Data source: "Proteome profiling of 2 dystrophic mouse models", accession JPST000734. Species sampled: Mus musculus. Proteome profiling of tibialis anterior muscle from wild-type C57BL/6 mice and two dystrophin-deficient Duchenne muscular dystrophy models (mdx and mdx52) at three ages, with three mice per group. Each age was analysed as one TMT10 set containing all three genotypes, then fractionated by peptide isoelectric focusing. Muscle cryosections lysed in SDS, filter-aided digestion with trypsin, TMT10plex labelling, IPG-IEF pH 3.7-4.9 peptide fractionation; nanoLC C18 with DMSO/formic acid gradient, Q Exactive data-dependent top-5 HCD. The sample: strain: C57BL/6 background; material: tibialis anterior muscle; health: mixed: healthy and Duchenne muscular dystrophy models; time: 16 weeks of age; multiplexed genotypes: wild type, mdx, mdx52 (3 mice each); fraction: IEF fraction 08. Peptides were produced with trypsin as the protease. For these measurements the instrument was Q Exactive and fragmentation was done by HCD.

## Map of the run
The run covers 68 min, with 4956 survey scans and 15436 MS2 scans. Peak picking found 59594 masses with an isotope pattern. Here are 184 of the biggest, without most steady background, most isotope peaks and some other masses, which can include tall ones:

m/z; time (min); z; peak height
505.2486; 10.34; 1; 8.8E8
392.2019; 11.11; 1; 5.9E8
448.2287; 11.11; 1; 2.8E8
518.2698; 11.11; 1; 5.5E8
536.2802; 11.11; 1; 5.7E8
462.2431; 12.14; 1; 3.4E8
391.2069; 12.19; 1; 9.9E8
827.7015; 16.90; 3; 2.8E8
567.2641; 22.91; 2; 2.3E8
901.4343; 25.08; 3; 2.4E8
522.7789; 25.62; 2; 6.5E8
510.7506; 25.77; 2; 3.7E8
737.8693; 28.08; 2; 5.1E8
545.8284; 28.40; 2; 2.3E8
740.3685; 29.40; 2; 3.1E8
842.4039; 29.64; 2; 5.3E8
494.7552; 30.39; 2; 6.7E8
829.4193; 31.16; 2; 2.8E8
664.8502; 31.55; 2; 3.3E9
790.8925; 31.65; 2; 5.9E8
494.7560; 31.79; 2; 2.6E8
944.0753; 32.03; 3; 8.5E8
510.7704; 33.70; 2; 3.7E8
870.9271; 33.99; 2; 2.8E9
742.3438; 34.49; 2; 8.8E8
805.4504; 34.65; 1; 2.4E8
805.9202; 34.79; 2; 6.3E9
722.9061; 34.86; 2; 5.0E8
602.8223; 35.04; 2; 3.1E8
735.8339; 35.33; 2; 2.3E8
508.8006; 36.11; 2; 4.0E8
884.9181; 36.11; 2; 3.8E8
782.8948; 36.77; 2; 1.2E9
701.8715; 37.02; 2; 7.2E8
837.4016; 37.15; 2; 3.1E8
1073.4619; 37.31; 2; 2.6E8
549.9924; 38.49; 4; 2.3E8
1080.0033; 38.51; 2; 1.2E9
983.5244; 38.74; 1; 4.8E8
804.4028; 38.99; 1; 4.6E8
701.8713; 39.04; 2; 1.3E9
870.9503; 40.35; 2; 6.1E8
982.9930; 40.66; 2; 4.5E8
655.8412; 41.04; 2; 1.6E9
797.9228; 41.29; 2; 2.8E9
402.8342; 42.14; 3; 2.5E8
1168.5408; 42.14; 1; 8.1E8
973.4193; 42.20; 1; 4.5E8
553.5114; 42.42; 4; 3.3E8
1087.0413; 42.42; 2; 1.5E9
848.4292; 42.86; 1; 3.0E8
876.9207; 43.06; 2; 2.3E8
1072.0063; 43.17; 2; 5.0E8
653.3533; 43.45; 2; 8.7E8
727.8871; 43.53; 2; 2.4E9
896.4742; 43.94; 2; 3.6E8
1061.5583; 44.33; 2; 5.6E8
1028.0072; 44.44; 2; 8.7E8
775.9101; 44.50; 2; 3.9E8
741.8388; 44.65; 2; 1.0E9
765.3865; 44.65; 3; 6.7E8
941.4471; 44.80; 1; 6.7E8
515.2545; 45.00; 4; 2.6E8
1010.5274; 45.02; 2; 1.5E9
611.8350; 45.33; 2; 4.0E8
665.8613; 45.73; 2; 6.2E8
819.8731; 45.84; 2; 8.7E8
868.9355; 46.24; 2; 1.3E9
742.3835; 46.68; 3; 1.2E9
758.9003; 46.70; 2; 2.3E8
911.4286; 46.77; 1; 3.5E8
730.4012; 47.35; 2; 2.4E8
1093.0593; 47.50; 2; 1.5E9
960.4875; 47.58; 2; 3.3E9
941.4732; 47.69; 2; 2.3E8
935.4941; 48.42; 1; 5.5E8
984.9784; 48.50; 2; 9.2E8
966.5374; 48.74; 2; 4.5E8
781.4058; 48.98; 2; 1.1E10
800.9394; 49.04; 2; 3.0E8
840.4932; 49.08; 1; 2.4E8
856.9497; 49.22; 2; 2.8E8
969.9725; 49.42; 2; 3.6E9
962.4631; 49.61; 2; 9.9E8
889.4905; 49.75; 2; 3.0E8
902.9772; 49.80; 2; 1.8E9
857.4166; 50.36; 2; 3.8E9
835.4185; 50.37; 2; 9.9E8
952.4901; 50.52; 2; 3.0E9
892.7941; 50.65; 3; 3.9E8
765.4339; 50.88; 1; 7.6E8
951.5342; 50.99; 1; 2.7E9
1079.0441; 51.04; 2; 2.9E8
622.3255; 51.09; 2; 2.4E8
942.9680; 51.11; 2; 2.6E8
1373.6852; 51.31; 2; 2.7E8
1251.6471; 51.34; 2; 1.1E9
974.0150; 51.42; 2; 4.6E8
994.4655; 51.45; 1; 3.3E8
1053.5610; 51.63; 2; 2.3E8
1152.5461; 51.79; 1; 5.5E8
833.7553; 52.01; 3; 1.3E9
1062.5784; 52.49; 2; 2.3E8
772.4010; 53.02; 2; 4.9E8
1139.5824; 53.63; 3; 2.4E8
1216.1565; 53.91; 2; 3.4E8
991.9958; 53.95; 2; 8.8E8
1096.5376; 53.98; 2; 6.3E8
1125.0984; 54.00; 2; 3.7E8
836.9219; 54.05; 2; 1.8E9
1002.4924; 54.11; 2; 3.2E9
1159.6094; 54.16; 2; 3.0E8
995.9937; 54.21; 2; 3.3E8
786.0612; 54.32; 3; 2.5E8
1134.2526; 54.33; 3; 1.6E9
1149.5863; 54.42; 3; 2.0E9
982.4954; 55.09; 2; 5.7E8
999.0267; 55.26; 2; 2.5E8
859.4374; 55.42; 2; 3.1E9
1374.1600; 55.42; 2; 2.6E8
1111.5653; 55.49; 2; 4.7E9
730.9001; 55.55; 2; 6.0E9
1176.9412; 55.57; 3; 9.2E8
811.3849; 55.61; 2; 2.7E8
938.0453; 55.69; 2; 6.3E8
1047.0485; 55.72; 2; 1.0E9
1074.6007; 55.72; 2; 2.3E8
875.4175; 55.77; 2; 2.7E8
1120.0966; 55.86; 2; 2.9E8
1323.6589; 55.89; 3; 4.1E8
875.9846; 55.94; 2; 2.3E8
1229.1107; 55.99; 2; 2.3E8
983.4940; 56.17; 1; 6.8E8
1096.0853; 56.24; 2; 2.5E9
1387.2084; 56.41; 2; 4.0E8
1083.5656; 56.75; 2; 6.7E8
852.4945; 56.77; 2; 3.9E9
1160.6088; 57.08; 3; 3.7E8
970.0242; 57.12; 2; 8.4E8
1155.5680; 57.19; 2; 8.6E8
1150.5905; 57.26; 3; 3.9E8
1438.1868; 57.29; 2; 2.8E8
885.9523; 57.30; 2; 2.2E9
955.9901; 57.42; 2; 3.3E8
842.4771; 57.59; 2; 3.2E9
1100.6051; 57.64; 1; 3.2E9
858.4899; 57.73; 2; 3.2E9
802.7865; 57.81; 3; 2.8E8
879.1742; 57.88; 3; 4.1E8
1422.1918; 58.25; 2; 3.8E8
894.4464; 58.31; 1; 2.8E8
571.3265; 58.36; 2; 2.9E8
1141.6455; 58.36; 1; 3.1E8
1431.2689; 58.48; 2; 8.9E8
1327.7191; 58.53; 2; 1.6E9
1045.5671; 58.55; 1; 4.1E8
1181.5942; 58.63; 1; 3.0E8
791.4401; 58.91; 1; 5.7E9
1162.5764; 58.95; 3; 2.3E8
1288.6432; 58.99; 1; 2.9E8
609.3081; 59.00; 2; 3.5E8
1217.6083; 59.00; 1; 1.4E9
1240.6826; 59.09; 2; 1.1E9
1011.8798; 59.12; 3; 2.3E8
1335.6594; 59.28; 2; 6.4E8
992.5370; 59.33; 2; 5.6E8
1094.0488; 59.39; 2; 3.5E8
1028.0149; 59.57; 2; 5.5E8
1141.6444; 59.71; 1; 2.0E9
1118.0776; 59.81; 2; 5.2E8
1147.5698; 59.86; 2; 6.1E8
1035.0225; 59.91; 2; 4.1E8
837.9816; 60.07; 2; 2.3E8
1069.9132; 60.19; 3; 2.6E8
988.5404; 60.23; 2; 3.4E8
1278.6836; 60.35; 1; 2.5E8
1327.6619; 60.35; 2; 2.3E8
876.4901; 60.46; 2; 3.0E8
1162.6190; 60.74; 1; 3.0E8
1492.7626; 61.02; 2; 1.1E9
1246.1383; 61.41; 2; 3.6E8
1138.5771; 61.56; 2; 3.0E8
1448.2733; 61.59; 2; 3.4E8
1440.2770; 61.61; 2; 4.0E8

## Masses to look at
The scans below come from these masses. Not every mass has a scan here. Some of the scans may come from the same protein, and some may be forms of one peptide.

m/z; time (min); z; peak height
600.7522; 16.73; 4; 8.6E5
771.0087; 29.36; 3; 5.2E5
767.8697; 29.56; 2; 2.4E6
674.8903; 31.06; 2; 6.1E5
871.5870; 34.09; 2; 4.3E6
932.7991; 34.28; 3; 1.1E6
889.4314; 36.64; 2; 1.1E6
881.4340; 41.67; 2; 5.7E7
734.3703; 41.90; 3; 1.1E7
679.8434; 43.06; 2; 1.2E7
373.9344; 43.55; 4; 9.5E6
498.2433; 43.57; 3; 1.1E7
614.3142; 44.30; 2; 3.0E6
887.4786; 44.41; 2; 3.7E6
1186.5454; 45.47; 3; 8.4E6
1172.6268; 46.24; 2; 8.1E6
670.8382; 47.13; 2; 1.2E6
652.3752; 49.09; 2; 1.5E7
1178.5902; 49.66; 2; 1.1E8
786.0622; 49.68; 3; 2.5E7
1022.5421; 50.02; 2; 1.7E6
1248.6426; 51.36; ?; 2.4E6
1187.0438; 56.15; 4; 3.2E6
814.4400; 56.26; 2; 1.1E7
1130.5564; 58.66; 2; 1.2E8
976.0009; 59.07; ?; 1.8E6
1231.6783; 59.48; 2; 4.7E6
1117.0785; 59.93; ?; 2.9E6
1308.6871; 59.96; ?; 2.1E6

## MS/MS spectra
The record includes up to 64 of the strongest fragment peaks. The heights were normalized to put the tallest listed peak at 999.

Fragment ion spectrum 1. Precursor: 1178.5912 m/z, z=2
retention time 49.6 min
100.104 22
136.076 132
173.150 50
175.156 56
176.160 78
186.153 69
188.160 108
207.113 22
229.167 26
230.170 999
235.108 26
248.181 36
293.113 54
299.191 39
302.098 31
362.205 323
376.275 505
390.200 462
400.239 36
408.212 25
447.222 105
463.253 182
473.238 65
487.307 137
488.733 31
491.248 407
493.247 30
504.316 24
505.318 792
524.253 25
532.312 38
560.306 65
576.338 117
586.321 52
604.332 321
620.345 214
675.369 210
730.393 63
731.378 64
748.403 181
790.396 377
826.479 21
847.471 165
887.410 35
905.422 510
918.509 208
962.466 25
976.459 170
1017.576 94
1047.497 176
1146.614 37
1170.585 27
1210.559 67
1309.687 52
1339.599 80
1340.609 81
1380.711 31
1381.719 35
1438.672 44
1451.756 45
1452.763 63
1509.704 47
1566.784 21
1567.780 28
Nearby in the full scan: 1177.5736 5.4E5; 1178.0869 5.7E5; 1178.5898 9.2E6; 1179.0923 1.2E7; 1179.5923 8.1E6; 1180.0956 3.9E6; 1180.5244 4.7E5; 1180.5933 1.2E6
Top candidate: (+229.16)-C(+57.02)TLADDAAYEVAVQDEK(+229.16)
Est. probability: 0.99
From: Myosin-binding protein C, fast-type (Mybpc2, Q5XKE0)
Marked peaks: {"376.275": "y1", "505.318": "y2", "620.345": "y3", "748.403": "y4", "847.471": "y5", "918.509": "y6", "1017.576": "y7", "1146.614": "y8", "1309.687": "y9", "1380.711": "y10", "1451.756": "y11", "1566.784": "y12", "390.200": "b1", "491.248": "b2", "604.332": "b3", "675.369": "b4", "790.396": "b5", "905.422": "b6", "976.459": "b7", "1047.497": "b8", "1210.559": "b9", "1339.599": "b10", "1438.672": "b11", "1509.704": "b12", "487.307": "y2-H2O", "730.393": "y4-H2O", "731.378": "y4-NH3", "473.238": "b2-H2O", "586.321": "b3-H2O", "887.410": "b6-H2O", "362.205": "a1", "463.253": "a2", "576.338": "a3", "207.113": "int(AY-CO)", "235.108": "int(AY)", "293.113": "int(YE)", "302.098": "int(ADD)", "136.076": "imm. Y", "230.170": "whole tag", "1340.609": "b10+i", "1381.719": "y10+i", "1452.763": "y11+i", "1567.780": "y12+i"}

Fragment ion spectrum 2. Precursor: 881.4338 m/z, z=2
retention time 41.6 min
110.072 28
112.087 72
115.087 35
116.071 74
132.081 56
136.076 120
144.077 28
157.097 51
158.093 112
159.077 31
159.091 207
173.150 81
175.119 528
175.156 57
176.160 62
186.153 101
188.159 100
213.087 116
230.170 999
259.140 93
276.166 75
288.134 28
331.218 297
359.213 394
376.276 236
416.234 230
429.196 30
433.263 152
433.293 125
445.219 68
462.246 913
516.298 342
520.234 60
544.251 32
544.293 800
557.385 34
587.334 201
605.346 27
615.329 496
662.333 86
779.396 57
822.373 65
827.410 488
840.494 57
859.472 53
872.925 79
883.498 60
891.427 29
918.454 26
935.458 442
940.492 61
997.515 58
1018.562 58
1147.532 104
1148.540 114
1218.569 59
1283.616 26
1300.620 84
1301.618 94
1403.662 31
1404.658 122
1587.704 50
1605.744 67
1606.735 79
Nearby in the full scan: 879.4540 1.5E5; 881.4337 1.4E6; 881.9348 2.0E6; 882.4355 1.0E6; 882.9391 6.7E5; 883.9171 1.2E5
Top candidate: (+229.16)-EGQAPDLGTSDWTR
Est. probability: 0.99
From: Microtubule-associated protein tau (Mapt, P10637)
Marked peaks: {"175.119": "y1", "276.166": "y2", "462.246": "y3", "822.373": "y7", "935.458": "y8", "1147.532": "y10", "1218.569": "y11", "1403.662": "y13", "359.213": "b1", "416.234": "b2", "544.293": "b3", "615.329": "b4", "827.410": "b6", "940.492": "b7", "997.515": "b8", "1300.620": "b11", "158.093": "y1-NH3", "259.140": "y2-NH3", "445.219": "y3-NH3", "331.218": "a1", "516.298": "a3", "587.334": "a4", "872.925": "prec-NH3^2", "159.077": "int(GT)", "213.087": "int(PD)", "288.134": "int(WT)", "112.087": "imm. R-NH3", "159.091": "imm. W", "230.170": "whole tag", "1148.540": "y10+i", "1301.618": "b11+i"}

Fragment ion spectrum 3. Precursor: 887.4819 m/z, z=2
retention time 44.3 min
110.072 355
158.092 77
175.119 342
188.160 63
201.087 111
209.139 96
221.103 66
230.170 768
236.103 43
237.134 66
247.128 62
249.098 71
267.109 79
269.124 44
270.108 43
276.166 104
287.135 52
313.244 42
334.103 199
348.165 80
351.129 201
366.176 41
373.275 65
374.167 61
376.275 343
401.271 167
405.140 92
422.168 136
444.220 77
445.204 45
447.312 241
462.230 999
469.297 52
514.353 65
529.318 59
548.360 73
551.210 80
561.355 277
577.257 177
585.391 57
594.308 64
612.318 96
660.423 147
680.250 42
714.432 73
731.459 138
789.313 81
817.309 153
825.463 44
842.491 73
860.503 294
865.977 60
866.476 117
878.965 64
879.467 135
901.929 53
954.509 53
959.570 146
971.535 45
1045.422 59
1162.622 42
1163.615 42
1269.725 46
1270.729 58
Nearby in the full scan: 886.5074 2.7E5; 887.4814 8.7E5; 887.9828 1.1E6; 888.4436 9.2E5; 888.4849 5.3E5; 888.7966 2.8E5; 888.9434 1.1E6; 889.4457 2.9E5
Top candidate: not identified

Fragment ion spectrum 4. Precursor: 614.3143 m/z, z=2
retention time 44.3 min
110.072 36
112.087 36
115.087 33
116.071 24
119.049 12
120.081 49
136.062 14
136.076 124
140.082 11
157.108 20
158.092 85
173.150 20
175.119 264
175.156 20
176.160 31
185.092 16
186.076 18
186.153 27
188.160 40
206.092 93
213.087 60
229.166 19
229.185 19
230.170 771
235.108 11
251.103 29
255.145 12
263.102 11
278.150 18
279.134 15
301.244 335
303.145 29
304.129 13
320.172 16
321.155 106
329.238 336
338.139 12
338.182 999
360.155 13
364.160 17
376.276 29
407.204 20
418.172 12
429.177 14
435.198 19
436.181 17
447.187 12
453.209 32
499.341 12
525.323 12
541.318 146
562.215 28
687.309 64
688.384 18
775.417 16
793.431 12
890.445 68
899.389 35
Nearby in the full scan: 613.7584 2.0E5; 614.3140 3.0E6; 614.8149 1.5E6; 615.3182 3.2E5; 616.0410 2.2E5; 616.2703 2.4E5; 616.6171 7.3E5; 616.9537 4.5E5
Top candidate: (+229.16)-VPDFSDYR
Est. probability: 0.99
From: Cytochrome b-c1 complex subunit Rieske, mitochondrial (Uqcrfs1, Q9CR68)
Marked peaks: {"175.119": "y1", "338.182": "y2", "453.209": "y3", "687.309": "y5", "899.389": "y7", "329.238": "b1", "541.318": "b3", "688.384": "b4", "775.417": "b5", "890.445": "b6", "157.108": "y1-H2O", "158.092": "y1-NH3", "320.172": "y2-H2O", "321.155": "y2-NH3", "435.198": "y3-H2O", "436.181": "y3-NH3", "301.244": "a1", "185.092": "int(PD-CO)", "213.087": "int(PD)", "235.108": "int(FS)", "263.102": "int(DF)", "360.155": "int(PDF)", "447.187": "int(PDFS)", "562.215": "int(PDFSD)", "112.087": "imm. R-NH3", "120.081": "imm. F", "136.076": "imm. Y", "230.170": "whole tag"}

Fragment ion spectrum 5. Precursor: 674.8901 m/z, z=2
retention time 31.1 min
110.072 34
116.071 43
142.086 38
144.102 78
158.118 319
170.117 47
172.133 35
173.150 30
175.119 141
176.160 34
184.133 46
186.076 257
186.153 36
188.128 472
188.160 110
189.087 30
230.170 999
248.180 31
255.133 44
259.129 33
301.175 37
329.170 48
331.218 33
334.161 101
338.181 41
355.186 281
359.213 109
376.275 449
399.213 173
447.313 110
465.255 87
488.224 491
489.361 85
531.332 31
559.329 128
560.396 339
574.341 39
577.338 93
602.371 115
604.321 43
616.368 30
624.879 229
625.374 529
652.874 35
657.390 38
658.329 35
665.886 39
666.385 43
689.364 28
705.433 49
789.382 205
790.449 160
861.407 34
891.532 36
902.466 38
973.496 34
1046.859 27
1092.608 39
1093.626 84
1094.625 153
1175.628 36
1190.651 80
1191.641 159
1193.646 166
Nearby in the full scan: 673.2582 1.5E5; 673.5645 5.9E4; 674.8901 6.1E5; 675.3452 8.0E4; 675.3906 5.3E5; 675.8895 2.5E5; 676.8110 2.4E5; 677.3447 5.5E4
Top candidate: (+229.16)-TK(+100.02)DDLAK(+229.16)
Est. probability: 0.90
From: Myosin-2 (Myh2, G3UW82)
Marked peaks: {"376.275": "y1", "447.313": "y2", "560.396": "y3", "790.449": "y5", "331.218": "b1", "559.329": "b2", "789.382": "b4", "902.466": "b5", "973.496": "b6", "531.332": "a2", "665.886": "prec-H2O^2", "230.170": "whole tag", "666.385": "prec-H2O^2+i"}

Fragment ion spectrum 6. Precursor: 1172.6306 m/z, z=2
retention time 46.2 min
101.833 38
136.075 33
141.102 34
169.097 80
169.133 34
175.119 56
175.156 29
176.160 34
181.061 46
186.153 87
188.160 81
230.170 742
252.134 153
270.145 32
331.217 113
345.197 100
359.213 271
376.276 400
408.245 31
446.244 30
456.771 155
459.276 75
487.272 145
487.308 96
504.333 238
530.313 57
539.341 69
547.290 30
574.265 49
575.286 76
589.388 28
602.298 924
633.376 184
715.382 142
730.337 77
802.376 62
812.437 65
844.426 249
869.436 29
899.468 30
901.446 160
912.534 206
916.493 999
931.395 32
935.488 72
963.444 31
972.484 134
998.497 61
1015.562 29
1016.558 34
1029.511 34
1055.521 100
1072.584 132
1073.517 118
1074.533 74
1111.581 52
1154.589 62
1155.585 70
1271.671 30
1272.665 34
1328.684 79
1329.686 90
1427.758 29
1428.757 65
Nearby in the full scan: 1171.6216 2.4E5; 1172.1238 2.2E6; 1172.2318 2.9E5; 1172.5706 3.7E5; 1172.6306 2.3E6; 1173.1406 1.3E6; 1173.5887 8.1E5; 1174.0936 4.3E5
Top candidate: (+229.16)-EQDLEGATVVGVPGEEQK(+229.16) via the M+1 peak
Est. probability: 0.99
From: Microtubule-associated protein tau (Mapt, P10637)
Marked peaks: {"376.276": "y1", "504.333": "y2", "633.376": "y3", "916.493": "y6", "1015.562": "y7", "1072.584": "y8", "359.213": "b1", "487.272": "b2", "602.298": "b3", "715.382": "b4", "844.426": "b5", "901.446": "b6", "972.484": "b7", "1271.671": "b10", "1328.684": "b11", "1427.758": "b12", "487.308": "y2-NH3", "899.468": "y6-NH3", "1055.521": "b8-H2O", "1154.589": "b9-H2O", "331.217": "a1", "459.276": "a2", "230.170": "whole tag", "1016.558": "y7+i", "1155.585": "b9-H2O+i", "1272.665": "b10+i", "1329.686": "b11+i", "1428.757": "b12+i"}

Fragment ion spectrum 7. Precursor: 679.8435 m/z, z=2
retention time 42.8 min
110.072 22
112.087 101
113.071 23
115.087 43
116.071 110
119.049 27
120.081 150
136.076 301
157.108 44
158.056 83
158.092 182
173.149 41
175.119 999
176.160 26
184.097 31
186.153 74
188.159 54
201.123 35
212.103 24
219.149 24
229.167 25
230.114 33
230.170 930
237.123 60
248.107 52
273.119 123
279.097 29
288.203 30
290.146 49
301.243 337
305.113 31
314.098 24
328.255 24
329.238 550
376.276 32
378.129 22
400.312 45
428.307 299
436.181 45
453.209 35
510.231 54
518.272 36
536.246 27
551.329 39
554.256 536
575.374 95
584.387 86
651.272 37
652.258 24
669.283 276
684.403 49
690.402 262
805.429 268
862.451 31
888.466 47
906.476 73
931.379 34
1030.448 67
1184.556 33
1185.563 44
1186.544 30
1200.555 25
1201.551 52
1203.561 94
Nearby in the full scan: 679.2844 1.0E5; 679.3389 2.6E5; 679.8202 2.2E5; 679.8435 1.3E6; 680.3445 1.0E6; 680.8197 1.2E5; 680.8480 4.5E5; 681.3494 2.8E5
Top candidate: (+229.16)-VVFDDTYDR
Est. probability: 0.99
From: Carbonic anhydrase 3 (Ca3, P16015)
Marked peaks: {"175.119": "y1", "290.146": "y2", "453.209": "y3", "554.256": "y4", "669.283": "y5", "931.379": "y7", "1030.448": "y8", "329.238": "b1", "428.307": "b2", "575.374": "b3", "690.402": "b4", "805.429": "b5", "906.476": "b6", "1184.556": "b8", "157.108": "y1-H2O", "158.092": "y1-NH3", "273.119": "y2-NH3", "436.181": "y3-NH3", "536.246": "y4-H2O", "651.272": "y5-H2O", "652.258": "y5-NH3", "888.466": "b6-H2O", "301.243": "a1", "400.312": "a2", "279.097": "int(YD)", "378.129": "int(FDD)", "112.087": "imm. R-NH3", "120.081": "imm. F", "136.076": "imm. Y", "230.170": "whole tag", "1185.563": "b8+i"}

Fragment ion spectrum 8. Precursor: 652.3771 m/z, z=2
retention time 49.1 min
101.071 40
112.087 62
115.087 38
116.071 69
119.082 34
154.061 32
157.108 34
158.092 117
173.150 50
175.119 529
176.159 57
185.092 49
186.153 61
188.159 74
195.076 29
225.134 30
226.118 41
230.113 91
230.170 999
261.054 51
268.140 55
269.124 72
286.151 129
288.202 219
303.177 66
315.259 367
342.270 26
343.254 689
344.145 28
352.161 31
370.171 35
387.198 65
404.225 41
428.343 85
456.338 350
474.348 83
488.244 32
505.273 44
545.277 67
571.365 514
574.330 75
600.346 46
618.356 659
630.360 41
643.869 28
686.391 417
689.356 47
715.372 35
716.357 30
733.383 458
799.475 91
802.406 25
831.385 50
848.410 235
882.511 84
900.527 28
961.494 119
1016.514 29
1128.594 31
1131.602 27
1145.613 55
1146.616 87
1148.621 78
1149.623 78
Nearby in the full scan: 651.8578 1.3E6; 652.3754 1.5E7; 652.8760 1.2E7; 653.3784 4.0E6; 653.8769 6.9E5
Top candidate: (+229.16)-LIN(+0.98)DLTTQR
Est. probability: 0.99
From: Myosin-2 (Myh2, G3UW82)
Marked peaks: {"175.119": "y1", "303.177": "y2", "404.225": "y3", "505.273": "y4", "618.356": "y5", "733.383": "y6", "848.410": "y7", "961.494": "y8", "343.254": "b1", "456.338": "b2", "571.365": "b3", "686.391": "b4", "799.475": "b5", "900.527": "b6", "157.108": "y1-H2O", "158.092": "y1-NH3", "286.151": "y2-NH3", "387.198": "y3-NH3", "488.244": "y4-NH3", "600.346": "y5-H2O", "715.372": "y6-H2O", "716.357": "y6-NH3", "831.385": "y7-NH3", "882.511": "b6-H2O", "315.259": "a1", "428.343": "a2", "230.113": "int(TQ)", "344.145": "int(IN(+0.98)D)", "101.071": "imm. Q", "112.087": "imm. R-NH3", "230.170": "whole tag"}

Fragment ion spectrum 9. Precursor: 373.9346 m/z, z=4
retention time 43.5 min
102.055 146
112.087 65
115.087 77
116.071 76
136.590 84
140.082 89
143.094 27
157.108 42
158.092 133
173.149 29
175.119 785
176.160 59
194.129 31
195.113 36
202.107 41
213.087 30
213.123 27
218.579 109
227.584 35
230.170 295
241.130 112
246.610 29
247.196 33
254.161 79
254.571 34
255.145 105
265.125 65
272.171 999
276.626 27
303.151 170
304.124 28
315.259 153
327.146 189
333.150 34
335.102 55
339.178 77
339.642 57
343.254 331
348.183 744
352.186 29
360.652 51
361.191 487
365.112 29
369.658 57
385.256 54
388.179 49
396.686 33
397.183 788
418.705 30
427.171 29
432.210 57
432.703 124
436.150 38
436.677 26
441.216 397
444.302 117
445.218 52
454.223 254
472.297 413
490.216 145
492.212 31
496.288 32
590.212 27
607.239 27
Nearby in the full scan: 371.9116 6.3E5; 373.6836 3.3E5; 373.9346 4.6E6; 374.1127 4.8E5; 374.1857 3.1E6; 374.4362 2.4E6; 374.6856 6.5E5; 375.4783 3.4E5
Top candidate: unidentified

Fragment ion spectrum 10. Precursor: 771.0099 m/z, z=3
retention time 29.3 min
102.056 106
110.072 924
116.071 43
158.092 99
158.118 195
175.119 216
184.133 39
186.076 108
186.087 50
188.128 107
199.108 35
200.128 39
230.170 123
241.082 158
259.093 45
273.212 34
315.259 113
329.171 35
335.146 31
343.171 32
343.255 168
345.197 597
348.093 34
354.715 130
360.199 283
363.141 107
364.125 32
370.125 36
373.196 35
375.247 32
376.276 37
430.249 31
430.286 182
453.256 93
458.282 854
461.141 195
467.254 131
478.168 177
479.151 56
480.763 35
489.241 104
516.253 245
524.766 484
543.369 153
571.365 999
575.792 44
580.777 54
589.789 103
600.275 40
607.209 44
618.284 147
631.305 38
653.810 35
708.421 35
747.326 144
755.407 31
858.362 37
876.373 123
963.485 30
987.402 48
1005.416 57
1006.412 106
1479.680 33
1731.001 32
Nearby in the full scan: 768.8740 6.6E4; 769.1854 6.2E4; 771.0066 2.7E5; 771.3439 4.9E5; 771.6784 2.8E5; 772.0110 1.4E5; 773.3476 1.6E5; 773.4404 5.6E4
Top candidate: (+229.16)-DLIHD(-18.01)QDEEEEEEEGQR
Est. probability: 0.80
Alternatives: (+229.16)-DLIHDQD(-18.01)EEEEEEEGQR [0.05]
From: NSFL1 cofactor p47 (Nsfl1c, Q9CZ44)
Marked peaks, assuming the first: {"175.119": "y1", "360.199": "y3", "489.241": "y4", "618.284": "y5", "747.326": "y6", "876.373": "y7", "1005.416": "y8", "345.197": "b1", "458.282": "b2", "571.365": "b3", "708.421": "b4", "354.715": "b4^2", "467.254": "b6^2", "524.766": "b7^2", "653.810": "b9^2", "158.092": "y1-NH3", "343.171": "y3-NH3", "600.275": "y5-H2O", "858.362": "y7-H2O", "987.402": "y8-H2O", "516.253": "b7-NH3^2", "580.777": "b8-NH3^2", "430.286": "a2", "543.369": "a3", "186.087": "int(GQ)", "241.082": "int(EE-H2O)", "259.093": "int(EE)", "363.141": "int(HD(-18.01)Q)", "478.168": "int(HD(-18.01)QD)", "102.056": "imm. E", "110.072": "imm. H", "230.170": "whole tag"}

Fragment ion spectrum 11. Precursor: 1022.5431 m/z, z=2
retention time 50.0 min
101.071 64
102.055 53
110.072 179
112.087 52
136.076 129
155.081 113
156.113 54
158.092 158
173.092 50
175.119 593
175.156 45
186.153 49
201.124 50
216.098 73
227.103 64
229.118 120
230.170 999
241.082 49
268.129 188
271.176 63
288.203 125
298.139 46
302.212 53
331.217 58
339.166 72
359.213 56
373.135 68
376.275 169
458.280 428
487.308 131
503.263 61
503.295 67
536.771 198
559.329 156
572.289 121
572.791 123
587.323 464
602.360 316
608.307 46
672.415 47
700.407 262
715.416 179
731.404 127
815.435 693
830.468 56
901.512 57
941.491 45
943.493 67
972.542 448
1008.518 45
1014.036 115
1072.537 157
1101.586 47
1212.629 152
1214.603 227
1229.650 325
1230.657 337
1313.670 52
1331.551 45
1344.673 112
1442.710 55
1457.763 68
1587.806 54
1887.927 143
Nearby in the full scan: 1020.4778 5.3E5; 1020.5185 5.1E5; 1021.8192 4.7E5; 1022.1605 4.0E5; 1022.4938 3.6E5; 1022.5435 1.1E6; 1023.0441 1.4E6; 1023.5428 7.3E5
Top candidate: (+229.16)-K(+100.02)EIDQEAAVEVSQLR
Est. probability: 0.90
From: Cytochrome b-c1 complex subunit Rieske, mitochondrial (Uqcrfs1, Q9CR68)
Marked peaks: {"175.119": "y1", "288.203": "y2", "503.295": "y4", "602.360": "y5", "731.404": "y6", "830.468": "y7", "901.512": "y8", "972.542": "y9", "1101.586": "y10", "1229.650": "y11", "1344.673": "y12", "1457.763": "y13", "458.280": "b1", "587.323": "b2", "700.407": "b3", "815.435": "b4", "943.493": "b5", "1072.537": "b6", "572.289": "b7^2", "1214.603": "b8", "1313.670": "b9", "1442.710": "b10", "158.092": "y1-NH3", "271.176": "y2-NH3", "1212.629": "y11-NH3", "559.329": "a2", "672.415": "a3", "1014.036": "prec-NH3^2", "201.124": "int(ID-CO)", "216.098": "int(SQ)", "229.118": "int(ID)", "373.135": "int(DQE)", "101.071": "imm. Q", "102.055": "imm. E", "112.087": "imm. R-NH3", "230.170": "whole tag", "572.791": "b7^2+i", "1230.657": "y11+i"}

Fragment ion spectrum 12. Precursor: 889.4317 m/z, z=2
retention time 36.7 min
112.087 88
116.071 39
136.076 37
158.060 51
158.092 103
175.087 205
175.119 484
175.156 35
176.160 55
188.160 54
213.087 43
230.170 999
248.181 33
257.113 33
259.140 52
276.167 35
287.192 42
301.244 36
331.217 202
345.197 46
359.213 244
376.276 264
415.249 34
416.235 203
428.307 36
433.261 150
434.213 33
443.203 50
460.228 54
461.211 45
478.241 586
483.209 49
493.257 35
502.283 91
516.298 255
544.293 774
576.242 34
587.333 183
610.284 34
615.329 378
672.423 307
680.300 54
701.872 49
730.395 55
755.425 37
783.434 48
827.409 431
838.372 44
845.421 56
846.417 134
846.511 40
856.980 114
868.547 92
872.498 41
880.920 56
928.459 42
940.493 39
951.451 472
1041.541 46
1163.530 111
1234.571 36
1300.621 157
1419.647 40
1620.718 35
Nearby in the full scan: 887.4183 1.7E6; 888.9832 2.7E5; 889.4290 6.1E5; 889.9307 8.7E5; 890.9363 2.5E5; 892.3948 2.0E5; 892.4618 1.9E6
Compared with scan 2, this peptide measures about 16.00 Da heavier. Shared peaks include that scan's b2, b3, b4, b6, b7, b11, y1 and y2. Shifted by that mass: scan 2's y3 to 478.241, y7 to 838.372, y8 to 951.451, y10 to 1163.530, y11 to 1234.571.
Top candidate: (+229.16)-EGQAPDLGTSDW(+15.99)TR
Est. probability: 0.90
From: Microtubule-associated protein tau (Mapt, P10637)
Marked peaks: {"175.119": "y1", "276.167": "y2", "478.241": "y3", "680.300": "y5", "838.372": "y7", "951.451": "y8", "1163.530": "y10", "1234.571": "y11", "1419.647": "y13", "359.213": "b1", "416.235": "b2", "544.293": "b3", "615.329": "b4", "827.409": "b6", "940.493": "b7", "1300.621": "b11", "158.092": "y1-NH3", "259.140": "y2-NH3", "460.228": "y3-H2O", "461.211": "y3-NH3", "576.242": "y4-NH3", "331.217": "a1", "516.298": "a3", "587.333": "a4", "880.920": "prec-NH3^2", "213.087": "int(PD)", "112.087": "imm. R-NH3", "230.170": "whole tag"}

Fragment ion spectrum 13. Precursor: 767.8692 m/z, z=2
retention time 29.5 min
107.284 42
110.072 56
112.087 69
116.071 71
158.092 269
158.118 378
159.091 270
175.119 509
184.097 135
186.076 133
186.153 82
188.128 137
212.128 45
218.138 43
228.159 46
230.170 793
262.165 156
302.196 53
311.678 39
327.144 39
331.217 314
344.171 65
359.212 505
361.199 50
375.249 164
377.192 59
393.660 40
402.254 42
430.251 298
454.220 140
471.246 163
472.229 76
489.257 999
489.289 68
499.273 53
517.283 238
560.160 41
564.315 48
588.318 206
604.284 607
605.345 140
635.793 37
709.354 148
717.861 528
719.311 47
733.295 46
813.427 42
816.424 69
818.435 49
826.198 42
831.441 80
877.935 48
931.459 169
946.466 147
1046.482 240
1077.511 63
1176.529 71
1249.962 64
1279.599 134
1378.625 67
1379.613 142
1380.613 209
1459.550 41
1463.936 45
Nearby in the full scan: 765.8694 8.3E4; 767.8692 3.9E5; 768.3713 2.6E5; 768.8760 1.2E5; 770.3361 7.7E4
Top candidate: (+229.16)-EASAK(+100.02)DDQWR
Est. probability: 0.90
From: Myomesin-1 (Myom1, Q62234)
Marked peaks: {"175.119": "y1", "361.199": "y2", "489.257": "y3", "604.284": "y4", "719.311": "y5", "1176.529": "y9", "359.212": "b1", "430.251": "b2", "517.283": "b3", "588.318": "b4", "816.424": "b5", "931.459": "b6", "1046.482": "b7", "158.092": "y1-NH3", "344.171": "y2-NH3", "471.246": "y3-H2O", "472.229": "y3-NH3", "499.273": "b3-H2O", "331.217": "a1", "402.254": "a2", "489.289": "a3", "112.087": "imm. R-NH3", "159.091": "imm. W", "230.170": "whole tag"}

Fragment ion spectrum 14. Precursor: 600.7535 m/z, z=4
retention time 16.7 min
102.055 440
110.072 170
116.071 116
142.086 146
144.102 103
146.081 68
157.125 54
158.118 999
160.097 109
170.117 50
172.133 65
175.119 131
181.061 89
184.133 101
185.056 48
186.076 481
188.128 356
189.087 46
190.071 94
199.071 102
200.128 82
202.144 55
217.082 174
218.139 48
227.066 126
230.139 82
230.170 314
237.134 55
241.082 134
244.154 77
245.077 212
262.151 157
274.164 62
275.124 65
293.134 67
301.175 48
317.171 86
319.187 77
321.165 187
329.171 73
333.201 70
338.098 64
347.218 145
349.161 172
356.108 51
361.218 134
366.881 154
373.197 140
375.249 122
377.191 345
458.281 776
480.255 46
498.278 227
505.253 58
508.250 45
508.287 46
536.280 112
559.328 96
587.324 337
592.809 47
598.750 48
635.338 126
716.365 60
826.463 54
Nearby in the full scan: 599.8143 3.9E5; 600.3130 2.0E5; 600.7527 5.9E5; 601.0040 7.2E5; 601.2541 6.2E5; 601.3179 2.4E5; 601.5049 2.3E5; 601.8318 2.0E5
Top candidate: (+229.16)-K(+100.02)EEDEDESDEDDHHVSR
Est. probability: 0.90
From: Histidine-rich calcium-binding protein (Hrc, Q9WVE4)
Marked peaks: {"175.119": "y1", "262.151": "y2", "361.218": "y3", "498.278": "y4", "635.338": "y5", "598.750": "y10^2", "458.281": "b1", "587.324": "b2", "716.365": "b3", "559.328": "a2", "102.055": "imm. E", "110.072": "imm. H", "230.170": "whole tag"}

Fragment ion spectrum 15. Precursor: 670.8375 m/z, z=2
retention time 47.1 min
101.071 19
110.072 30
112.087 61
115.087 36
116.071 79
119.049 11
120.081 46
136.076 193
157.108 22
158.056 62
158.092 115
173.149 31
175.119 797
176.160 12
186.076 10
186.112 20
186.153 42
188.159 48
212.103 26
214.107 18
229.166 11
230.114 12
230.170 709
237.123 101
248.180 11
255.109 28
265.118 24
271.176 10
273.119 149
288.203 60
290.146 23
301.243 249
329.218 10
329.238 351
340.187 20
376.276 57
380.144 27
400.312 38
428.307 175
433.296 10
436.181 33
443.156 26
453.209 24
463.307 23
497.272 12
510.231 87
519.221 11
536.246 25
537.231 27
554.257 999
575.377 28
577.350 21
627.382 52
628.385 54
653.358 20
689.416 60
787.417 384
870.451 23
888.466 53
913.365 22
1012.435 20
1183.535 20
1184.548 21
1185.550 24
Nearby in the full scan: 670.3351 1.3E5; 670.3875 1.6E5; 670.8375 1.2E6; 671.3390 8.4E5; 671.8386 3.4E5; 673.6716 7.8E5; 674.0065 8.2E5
Top candidate: (+229.16)-VVFD(-18.01)DTYDR
Est. probability: 0.45
Alternatives: (+229.16)-VVFDD(-18.01)TYDR [0.45]
From: Carbonic anhydrase 3 (Ca3, P16015)
Marked peaks, assuming the first: {"175.119": "y1", "290.146": "y2", "453.209": "y3", "554.257": "y4", "913.365": "y7", "1012.435": "y8", "329.238": "b1", "428.307": "b2", "575.377": "b3", "787.417": "b5", "888.466": "b6", "157.108": "y1-H2O", "158.092": "y1-NH3", "273.119": "y2-NH3", "436.181": "y3-NH3", "536.246": "y4-H2O", "537.231": "y4-NH3", "870.451": "b6-H2O", "301.243": "a1", "400.312": "a2", "237.123": "int(TY-CO)", "265.118": "int(TY)", "380.144": "int(DTY)", "112.087": "imm. R-NH3", "120.081": "imm. F", "136.076": "imm. Y", "230.170": "whole tag"}

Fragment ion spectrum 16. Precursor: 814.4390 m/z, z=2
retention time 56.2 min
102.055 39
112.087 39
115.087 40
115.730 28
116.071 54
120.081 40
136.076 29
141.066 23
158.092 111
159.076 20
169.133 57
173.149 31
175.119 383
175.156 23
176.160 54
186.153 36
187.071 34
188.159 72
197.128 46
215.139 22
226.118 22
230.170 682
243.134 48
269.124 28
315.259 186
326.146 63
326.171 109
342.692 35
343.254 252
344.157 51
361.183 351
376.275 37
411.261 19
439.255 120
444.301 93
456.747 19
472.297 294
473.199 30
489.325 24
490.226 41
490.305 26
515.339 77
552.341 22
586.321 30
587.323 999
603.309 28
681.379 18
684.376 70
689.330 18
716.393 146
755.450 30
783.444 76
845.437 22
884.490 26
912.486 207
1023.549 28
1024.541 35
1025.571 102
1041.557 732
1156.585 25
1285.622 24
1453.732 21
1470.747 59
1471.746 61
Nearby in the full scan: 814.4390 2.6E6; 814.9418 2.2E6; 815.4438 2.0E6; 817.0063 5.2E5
Top candidate: (+229.16)-LEDPVELIEGER
Est. probability: 0.99
From: Calsequestrin-1 (Casq1, O09165)
Marked peaks: {"175.119": "y1", "361.183": "y3", "490.226": "y4", "603.309": "y5", "716.393": "y6", "845.437": "y7", "1041.557": "y9", "1156.585": "y10", "1285.622": "y11", "343.254": "b1", "472.297": "b2", "587.323": "b3", "684.376": "b4", "783.444": "b5", "912.486": "b6", "1025.571": "b7", "158.092": "y1-NH3", "344.157": "y3-NH3", "473.199": "y4-NH3", "1023.549": "y9-H2O", "315.259": "a1", "444.301": "a2", "755.450": "a5", "884.490": "a6", "159.076": "int(EG-CO)", "169.133": "int(PV-CO)", "187.071": "int(EG)", "197.128": "int(PV)", "215.139": "int(EL-CO)", "243.134": "int(EL)", "326.171": "int(PVE)", "439.255": "int(PVEL)", "552.341": "int(PVELI)", "681.379": "int(PVELIE)", "102.055": "imm. E", "112.087": "imm. R-NH3", "230.170": "whole tag"}

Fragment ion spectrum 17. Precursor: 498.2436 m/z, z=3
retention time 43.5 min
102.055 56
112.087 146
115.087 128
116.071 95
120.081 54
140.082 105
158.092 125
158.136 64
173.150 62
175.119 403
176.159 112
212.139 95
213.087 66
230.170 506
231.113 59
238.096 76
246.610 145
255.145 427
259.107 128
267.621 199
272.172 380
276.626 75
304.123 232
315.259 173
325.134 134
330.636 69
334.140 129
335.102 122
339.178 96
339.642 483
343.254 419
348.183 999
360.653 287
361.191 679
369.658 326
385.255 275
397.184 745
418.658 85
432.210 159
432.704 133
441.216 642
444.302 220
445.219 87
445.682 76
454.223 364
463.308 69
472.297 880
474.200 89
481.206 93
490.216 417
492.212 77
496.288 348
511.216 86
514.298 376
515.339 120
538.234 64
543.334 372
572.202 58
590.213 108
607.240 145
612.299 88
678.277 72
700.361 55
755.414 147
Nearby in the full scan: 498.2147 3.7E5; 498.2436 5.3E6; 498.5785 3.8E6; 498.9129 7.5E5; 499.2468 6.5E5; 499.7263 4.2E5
Top candidate: unidentified

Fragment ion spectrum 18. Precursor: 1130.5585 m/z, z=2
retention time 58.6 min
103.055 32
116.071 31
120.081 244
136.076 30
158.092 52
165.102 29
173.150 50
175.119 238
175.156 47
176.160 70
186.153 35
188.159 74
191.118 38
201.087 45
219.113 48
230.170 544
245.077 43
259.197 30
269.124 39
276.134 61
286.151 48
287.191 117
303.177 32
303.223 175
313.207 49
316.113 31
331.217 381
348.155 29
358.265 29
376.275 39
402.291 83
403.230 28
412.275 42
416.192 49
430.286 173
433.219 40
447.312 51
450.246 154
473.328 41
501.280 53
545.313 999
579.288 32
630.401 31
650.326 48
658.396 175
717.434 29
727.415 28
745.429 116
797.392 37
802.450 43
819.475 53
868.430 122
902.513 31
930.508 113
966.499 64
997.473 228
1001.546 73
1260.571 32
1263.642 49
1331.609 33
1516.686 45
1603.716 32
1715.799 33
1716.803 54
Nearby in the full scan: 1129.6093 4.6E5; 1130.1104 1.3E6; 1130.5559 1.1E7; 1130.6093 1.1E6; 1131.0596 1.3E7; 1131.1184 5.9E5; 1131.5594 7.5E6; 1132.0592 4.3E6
Top candidate: (+229.16)-TVDLSGQAFDEAFAEFQR
Est. probability: 0.99
From: Myomesin-1 (Myom1, Q62234)
Marked peaks: {"175.119": "y1", "303.177": "y2", "450.246": "y3", "579.288": "y4", "650.326": "y5", "797.392": "y6", "868.430": "y7", "997.473": "y8", "1715.799": "y15", "331.217": "b1", "430.286": "b2", "545.313": "b3", "658.396": "b4", "745.429": "b5", "802.450": "b6", "930.508": "b7", "1001.546": "b8", "1263.642": "b10", "158.092": "y1-NH3", "286.151": "y2-NH3", "433.219": "y3-NH3", "412.275": "b2-H2O", "727.415": "b5-H2O", "303.223": "a1", "402.291": "a2", "630.401": "a4", "717.434": "a5", "902.513": "a7", "191.118": "int(AF-CO)", "201.087": "int(EA)", "219.113": "int(AF)", "245.077": "int(DE)", "276.134": "int(FQ)", "316.113": "int(DEA)", "348.155": "int(EAF)", "120.081": "imm. F", "230.170": "whole tag", "1716.803": "y15+i"}

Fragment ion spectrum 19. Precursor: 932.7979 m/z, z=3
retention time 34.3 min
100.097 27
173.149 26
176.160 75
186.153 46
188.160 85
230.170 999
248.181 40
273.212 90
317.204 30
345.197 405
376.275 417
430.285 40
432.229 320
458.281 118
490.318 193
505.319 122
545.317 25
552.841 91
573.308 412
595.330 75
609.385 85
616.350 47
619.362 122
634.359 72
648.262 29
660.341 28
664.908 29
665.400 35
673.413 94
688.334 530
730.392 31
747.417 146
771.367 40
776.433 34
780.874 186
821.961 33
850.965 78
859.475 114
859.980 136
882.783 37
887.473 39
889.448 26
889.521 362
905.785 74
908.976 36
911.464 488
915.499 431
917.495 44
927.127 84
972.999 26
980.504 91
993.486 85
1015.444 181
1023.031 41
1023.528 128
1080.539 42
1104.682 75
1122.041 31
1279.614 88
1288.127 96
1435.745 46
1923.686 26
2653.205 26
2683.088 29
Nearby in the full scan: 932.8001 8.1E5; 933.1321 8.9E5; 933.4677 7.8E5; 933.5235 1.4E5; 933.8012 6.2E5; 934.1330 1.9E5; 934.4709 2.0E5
Top candidate: (+229.16)-DLDDM(+15.99)EDENEQLK(+229.16)QENK(+229.16)
Est. probability: 0.99
From: PRKC apoptosis WT1 regulator protein (Pawr, Q925B0)
Marked peaks: {"376.275": "y1", "490.318": "y2", "619.362": "y3", "747.417": "y4", "1104.682": "y5", "552.841": "y5^2", "609.385": "y6^2", "673.413": "y7^2", "859.475": "y10^2", "345.197": "b1", "458.281": "b2", "573.308": "b3", "688.334": "b4", "730.392": "y4-NH3", "850.965": "y10-NH3^2", "972.999": "y12-NH3^2", "771.367": "b5-CH4SO", "1015.444": "b7-CH4SO", "317.204": "a1", "430.285": "a2", "545.317": "a3", "660.341": "a4", "911.464": "prec-CH4SO^3", "927.127": "prec-NH3^3", "230.170": "whole tag", "859.980": "y10^2+i"}

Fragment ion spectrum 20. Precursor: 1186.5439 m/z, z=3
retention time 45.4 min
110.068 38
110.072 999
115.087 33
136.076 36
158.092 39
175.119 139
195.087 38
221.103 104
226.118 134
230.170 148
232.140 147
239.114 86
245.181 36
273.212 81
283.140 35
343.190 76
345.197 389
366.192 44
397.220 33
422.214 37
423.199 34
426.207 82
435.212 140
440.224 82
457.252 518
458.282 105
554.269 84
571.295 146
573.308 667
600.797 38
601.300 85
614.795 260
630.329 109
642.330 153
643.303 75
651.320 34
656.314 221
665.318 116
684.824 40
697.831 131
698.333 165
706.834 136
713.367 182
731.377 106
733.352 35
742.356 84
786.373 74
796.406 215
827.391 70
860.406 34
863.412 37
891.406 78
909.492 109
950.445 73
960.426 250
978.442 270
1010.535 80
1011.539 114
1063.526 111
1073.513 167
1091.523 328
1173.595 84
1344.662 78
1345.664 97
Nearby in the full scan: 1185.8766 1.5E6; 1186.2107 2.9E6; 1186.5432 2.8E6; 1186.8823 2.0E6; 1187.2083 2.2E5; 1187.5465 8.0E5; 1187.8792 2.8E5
Top candidate: (+229.16)-DLDGTC(+57.02)SLHTTASTLDDDGNYTIM(+15.99)AANPQGR via the M+2 peak
Est. probability: 0.98
From: Palladin (Palld, Q9ET54)
Marked peaks: {"175.119": "y1", "232.140": "y2", "457.252": "y4", "571.295": "y5", "642.330": "y6", "713.367": "y7", "860.406": "y8", "345.197": "b1", "458.282": "b2", "573.308": "b3", "630.329": "b4", "731.377": "b5", "891.406": "b6", "978.442": "b7", "1091.523": "b8", "614.795": "b9^2", "665.318": "b10^2", "158.092": "y1-NH3", "440.224": "y4-NH3", "554.269": "y5-NH3", "796.406": "y8-CH4SO", "909.492": "y9-CH4SO", "1010.535": "y10-CH4SO", "1173.595": "y11-CH4SO", "1344.662": "y13-CH4SO", "960.426": "b7-H2O", "1073.513": "b8-H2O", "656.314": "b10-H2O^2", "706.834": "b11-H2O^2", "742.356": "b12-H2O^2", "950.445": "b16-H2O^2", "863.412": "a6", "1063.526": "a8", "221.103": "int(HT-H2O)", "226.118": "int(PQ)", "239.114": "int(HT)", "283.140": "int(ANP)", "110.072": "imm. H", "136.076": "imm. Y", "230.170": "whole tag", "1011.539": "y10-CH4SO+i", "1345.664": "y13-CH4SO+i"}

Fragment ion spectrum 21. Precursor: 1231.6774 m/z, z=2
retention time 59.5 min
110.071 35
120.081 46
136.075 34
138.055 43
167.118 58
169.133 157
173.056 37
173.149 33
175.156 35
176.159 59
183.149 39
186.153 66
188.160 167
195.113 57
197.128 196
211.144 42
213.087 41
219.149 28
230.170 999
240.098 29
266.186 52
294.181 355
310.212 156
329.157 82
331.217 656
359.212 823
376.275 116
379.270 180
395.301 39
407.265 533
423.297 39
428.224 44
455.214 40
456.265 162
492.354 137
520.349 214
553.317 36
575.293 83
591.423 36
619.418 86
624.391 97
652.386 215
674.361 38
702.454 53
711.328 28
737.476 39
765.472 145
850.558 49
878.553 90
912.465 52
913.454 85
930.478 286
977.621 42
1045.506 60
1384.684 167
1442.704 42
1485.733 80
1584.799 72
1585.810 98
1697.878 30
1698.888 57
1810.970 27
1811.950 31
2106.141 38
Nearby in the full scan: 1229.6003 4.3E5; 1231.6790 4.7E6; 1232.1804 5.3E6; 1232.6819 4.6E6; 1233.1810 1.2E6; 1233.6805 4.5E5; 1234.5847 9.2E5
Top candidate: (+229.16)-EPPVLIVTPLEDQQVFVGD(-18.01)R
Est. probability: 0.80
From: Myosin-binding protein C, fast-type (Mybpc2, Q5XKE0), if the peptide is right
Marked peaks: {"329.157": "y3", "428.224": "y4", "575.293": "y5", "674.361": "y6", "930.478": "y8", "1045.506": "y9", "1384.684": "y12", "1485.733": "y13", "1584.799": "y14", "1697.878": "y15", "1810.970": "y16", "359.212": "b1", "456.265": "b2", "553.317": "b3", "652.386": "b4", "765.472": "b5", "878.553": "b6", "977.621": "b7", "912.465": "y8-H2O", "913.454": "y8-NH3", "331.217": "a1", "624.391": "a4", "737.476": "a5", "850.558": "a6", "167.118": "int(PP-CO)", "169.133": "int(PV-CO)", "183.149": "int(PL-CO)", "195.113": "int(PP)", "197.128": "int(PV)", "211.144": "int(PL)", "294.181": "int(PPV)", "310.212": "int(PVL)", "407.265": "int(PPVL)", "423.297": "int(PVLI)", "455.214": "int(PLED)", "520.349": "int(PPVLI)", "619.418": "int(PPVLIV)", "711.328": "int(PLEDQQ)", "120.081": "imm. F", "230.170": "whole tag", "1585.810": "y14+i", "1698.888": "y15+i"}

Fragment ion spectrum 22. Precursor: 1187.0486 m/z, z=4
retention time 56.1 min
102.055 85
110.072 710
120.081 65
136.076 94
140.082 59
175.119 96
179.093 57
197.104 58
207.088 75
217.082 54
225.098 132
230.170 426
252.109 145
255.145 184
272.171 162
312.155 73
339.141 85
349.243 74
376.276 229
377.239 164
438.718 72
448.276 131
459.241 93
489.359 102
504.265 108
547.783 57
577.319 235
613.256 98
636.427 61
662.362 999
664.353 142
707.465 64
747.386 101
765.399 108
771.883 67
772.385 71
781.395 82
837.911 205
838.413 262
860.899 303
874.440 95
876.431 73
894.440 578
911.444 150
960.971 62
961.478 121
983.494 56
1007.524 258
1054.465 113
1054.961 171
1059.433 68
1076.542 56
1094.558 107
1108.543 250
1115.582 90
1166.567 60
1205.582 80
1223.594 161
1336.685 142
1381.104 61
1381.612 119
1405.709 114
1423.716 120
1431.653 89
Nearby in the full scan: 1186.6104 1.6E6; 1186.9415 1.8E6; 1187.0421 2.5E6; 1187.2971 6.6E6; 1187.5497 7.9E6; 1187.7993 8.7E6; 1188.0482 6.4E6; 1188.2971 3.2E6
Top candidate: (+229.16)-FAESTEISELSHNFVM(+15.99)VNLEDEEEPRDEDFSPDGGYIPR
Est. probability: 0.99
From: Thioredoxin domain-containing protein 12 (Txndc12, Q9CQU0)
Marked peaks: {"175.119": "y1", "272.171": "y2", "662.362": "y6", "874.440": "y8", "961.478": "y9", "1108.543": "y10", "860.899": "y15^2", "1054.465": "y18^2", "377.239": "b1", "448.276": "b2", "577.319": "b3", "664.353": "b4", "765.399": "b5", "894.440": "b6", "1007.524": "b7", "1094.558": "b8", "1223.594": "b9", "1336.685": "b10", "1423.716": "b11", "837.911": "b13^2", "911.444": "b14^2", "255.145": "y2-NH3", "747.386": "b5-H2O", "876.431": "b6-H2O", "1076.542": "b8-H2O", "1205.582": "b9-H2O", "1405.709": "b11-H2O", "771.883": "b12-H2O^2", "349.243": "a1", "197.104": "int(SH-CO)", "207.088": "int(SH-H2O)", "217.082": "int(ES)", "225.098": "int(SH)", "252.109": "int(HN)", "339.141": "int(SHN)", "613.256": "int(PRDED)", "102.055": "imm. E", "110.072": "imm. H", "120.081": "imm. F", "136.076": "imm. Y", "230.170": "whole tag", "772.385": "b12-H2O^2+i", "838.413": "b13^2+i", "1054.961": "y18^2+i"}

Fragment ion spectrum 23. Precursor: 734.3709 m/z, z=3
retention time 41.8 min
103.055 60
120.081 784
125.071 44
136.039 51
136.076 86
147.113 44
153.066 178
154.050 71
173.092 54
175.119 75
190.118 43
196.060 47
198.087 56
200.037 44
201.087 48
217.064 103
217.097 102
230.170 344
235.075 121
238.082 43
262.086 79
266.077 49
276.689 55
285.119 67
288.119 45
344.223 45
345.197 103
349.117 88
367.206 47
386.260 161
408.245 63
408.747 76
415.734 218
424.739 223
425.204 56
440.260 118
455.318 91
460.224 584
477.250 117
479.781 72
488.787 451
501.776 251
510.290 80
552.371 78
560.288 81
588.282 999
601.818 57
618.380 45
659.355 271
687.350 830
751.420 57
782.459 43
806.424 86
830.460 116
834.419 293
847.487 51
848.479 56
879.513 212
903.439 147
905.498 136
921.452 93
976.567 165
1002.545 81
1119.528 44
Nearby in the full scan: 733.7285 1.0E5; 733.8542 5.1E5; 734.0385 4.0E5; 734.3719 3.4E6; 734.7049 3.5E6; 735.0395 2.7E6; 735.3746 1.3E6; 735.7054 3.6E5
Top candidate: unknown

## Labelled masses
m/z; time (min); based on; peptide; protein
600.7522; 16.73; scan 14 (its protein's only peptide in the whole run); (+229.16)-K(+100.02)EEDEDESDEDDHHVSR; Hrc (rests on one peptide)
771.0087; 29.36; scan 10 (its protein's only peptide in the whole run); (+229.16)-DLIHD(-18.01)QDEEEEEEEGQR (site uncertain); Nsfl1c (rests on one peptide)
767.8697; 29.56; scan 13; (+229.16)-EASAK(+100.02)DDQWR; Myom1
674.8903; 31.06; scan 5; (+229.16)-TK(+100.02)DDLAK(+229.16); Myh2
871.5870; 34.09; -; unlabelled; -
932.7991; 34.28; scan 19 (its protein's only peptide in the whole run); (+229.16)-DLDDM(+15.99)EDENEQLK(+229.16)QENK(+229.16); Pawr (rests on one peptide)
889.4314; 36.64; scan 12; (+229.16)-EGQAPDLGTSDW(+15.99)TR; Mapt
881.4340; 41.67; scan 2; (+229.16)-EGQAPDLGTSDWTR; Mapt
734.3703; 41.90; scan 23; unlabelled; -
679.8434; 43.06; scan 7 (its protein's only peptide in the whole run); (+229.16)-VVFDDTYDR; Ca3 (rests on one peptide)
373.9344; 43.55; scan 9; unlabelled; -
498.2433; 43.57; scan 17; unlabelled; -
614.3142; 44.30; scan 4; (+229.16)-VPDFSDYR; Uqcrfs1
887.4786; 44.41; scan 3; unlabelled; -
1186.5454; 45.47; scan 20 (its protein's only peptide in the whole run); (+229.16)-DLDGTC(+57.02)SLHTTASTLDDDGNYTIM(+15.99)AANPQGR via the M+2 peak; Palld (rests on one peptide)
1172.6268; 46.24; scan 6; (+229.16)-EQDLEGATVVGVPGEEQK(+229.16) via the M+1 peak; Mapt
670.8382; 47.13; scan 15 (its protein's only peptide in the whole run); (+229.16)-VVFD(-18.01)DTYDR (site uncertain); Ca3 (rests on one peptide)
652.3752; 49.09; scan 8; (+229.16)-LIN(+0.98)DLTTQR; Myh2
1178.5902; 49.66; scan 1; (+229.16)-C(+57.02)TLADDAAYEVAVQDEK(+229.16); Mybpc2
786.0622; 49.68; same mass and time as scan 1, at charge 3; (+229.16)-C(+57.02)TLADDAAYEVAVQDEK(+229.16); Mybpc2
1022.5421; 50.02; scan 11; (+229.16)-K(+100.02)EIDQEAAVEVSQLR; Uqcrfs1
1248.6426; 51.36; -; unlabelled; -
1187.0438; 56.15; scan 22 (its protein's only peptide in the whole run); (+229.16)-FAESTEISELSHNFVM(+15.99)VNLEDEEEPRDEDFSPDGGYIPR; Txndc12 (rests on one peptide)
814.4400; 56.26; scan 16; (+229.16)-LEDPVELIEGER; Casq1
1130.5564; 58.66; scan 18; (+229.16)-TVDLSGQAFDEAFAEFQR; Myom1
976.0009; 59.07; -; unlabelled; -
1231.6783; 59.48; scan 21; (+229.16)-EPPVLIVTPLEDQQVFVGD(-18.01)R (uncertain); Mybpc2, if the peptide is right
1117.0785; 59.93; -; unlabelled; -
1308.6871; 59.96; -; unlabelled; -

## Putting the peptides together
- Scans 2, 6 and 12: 2 peptides of Microtubule-associated protein tau (Mapt, P10637). These scans cover residues 117-130 and 292-309 of its 733 residues.
- Scans 4 and 11: 2 peptides of Cytochrome b-c1 complex subunit Rieske, mitochondrial (Uqcrfs1, Q9CR68). These scans cover residues 85-92 and 182-196 of its 274 residues.
- Scans 5 and 8: 2 peptides of Myosin-2 (Myh2, G3UW82). These scans cover residues 866-872 and 1276-1284 of its 1942 residues.
- Scans 13 and 18: 2 peptides of Myomesin-1 (Myom1, Q62234). These scans cover residues 1061-1070 and 1525-1542 of its 1667 residues.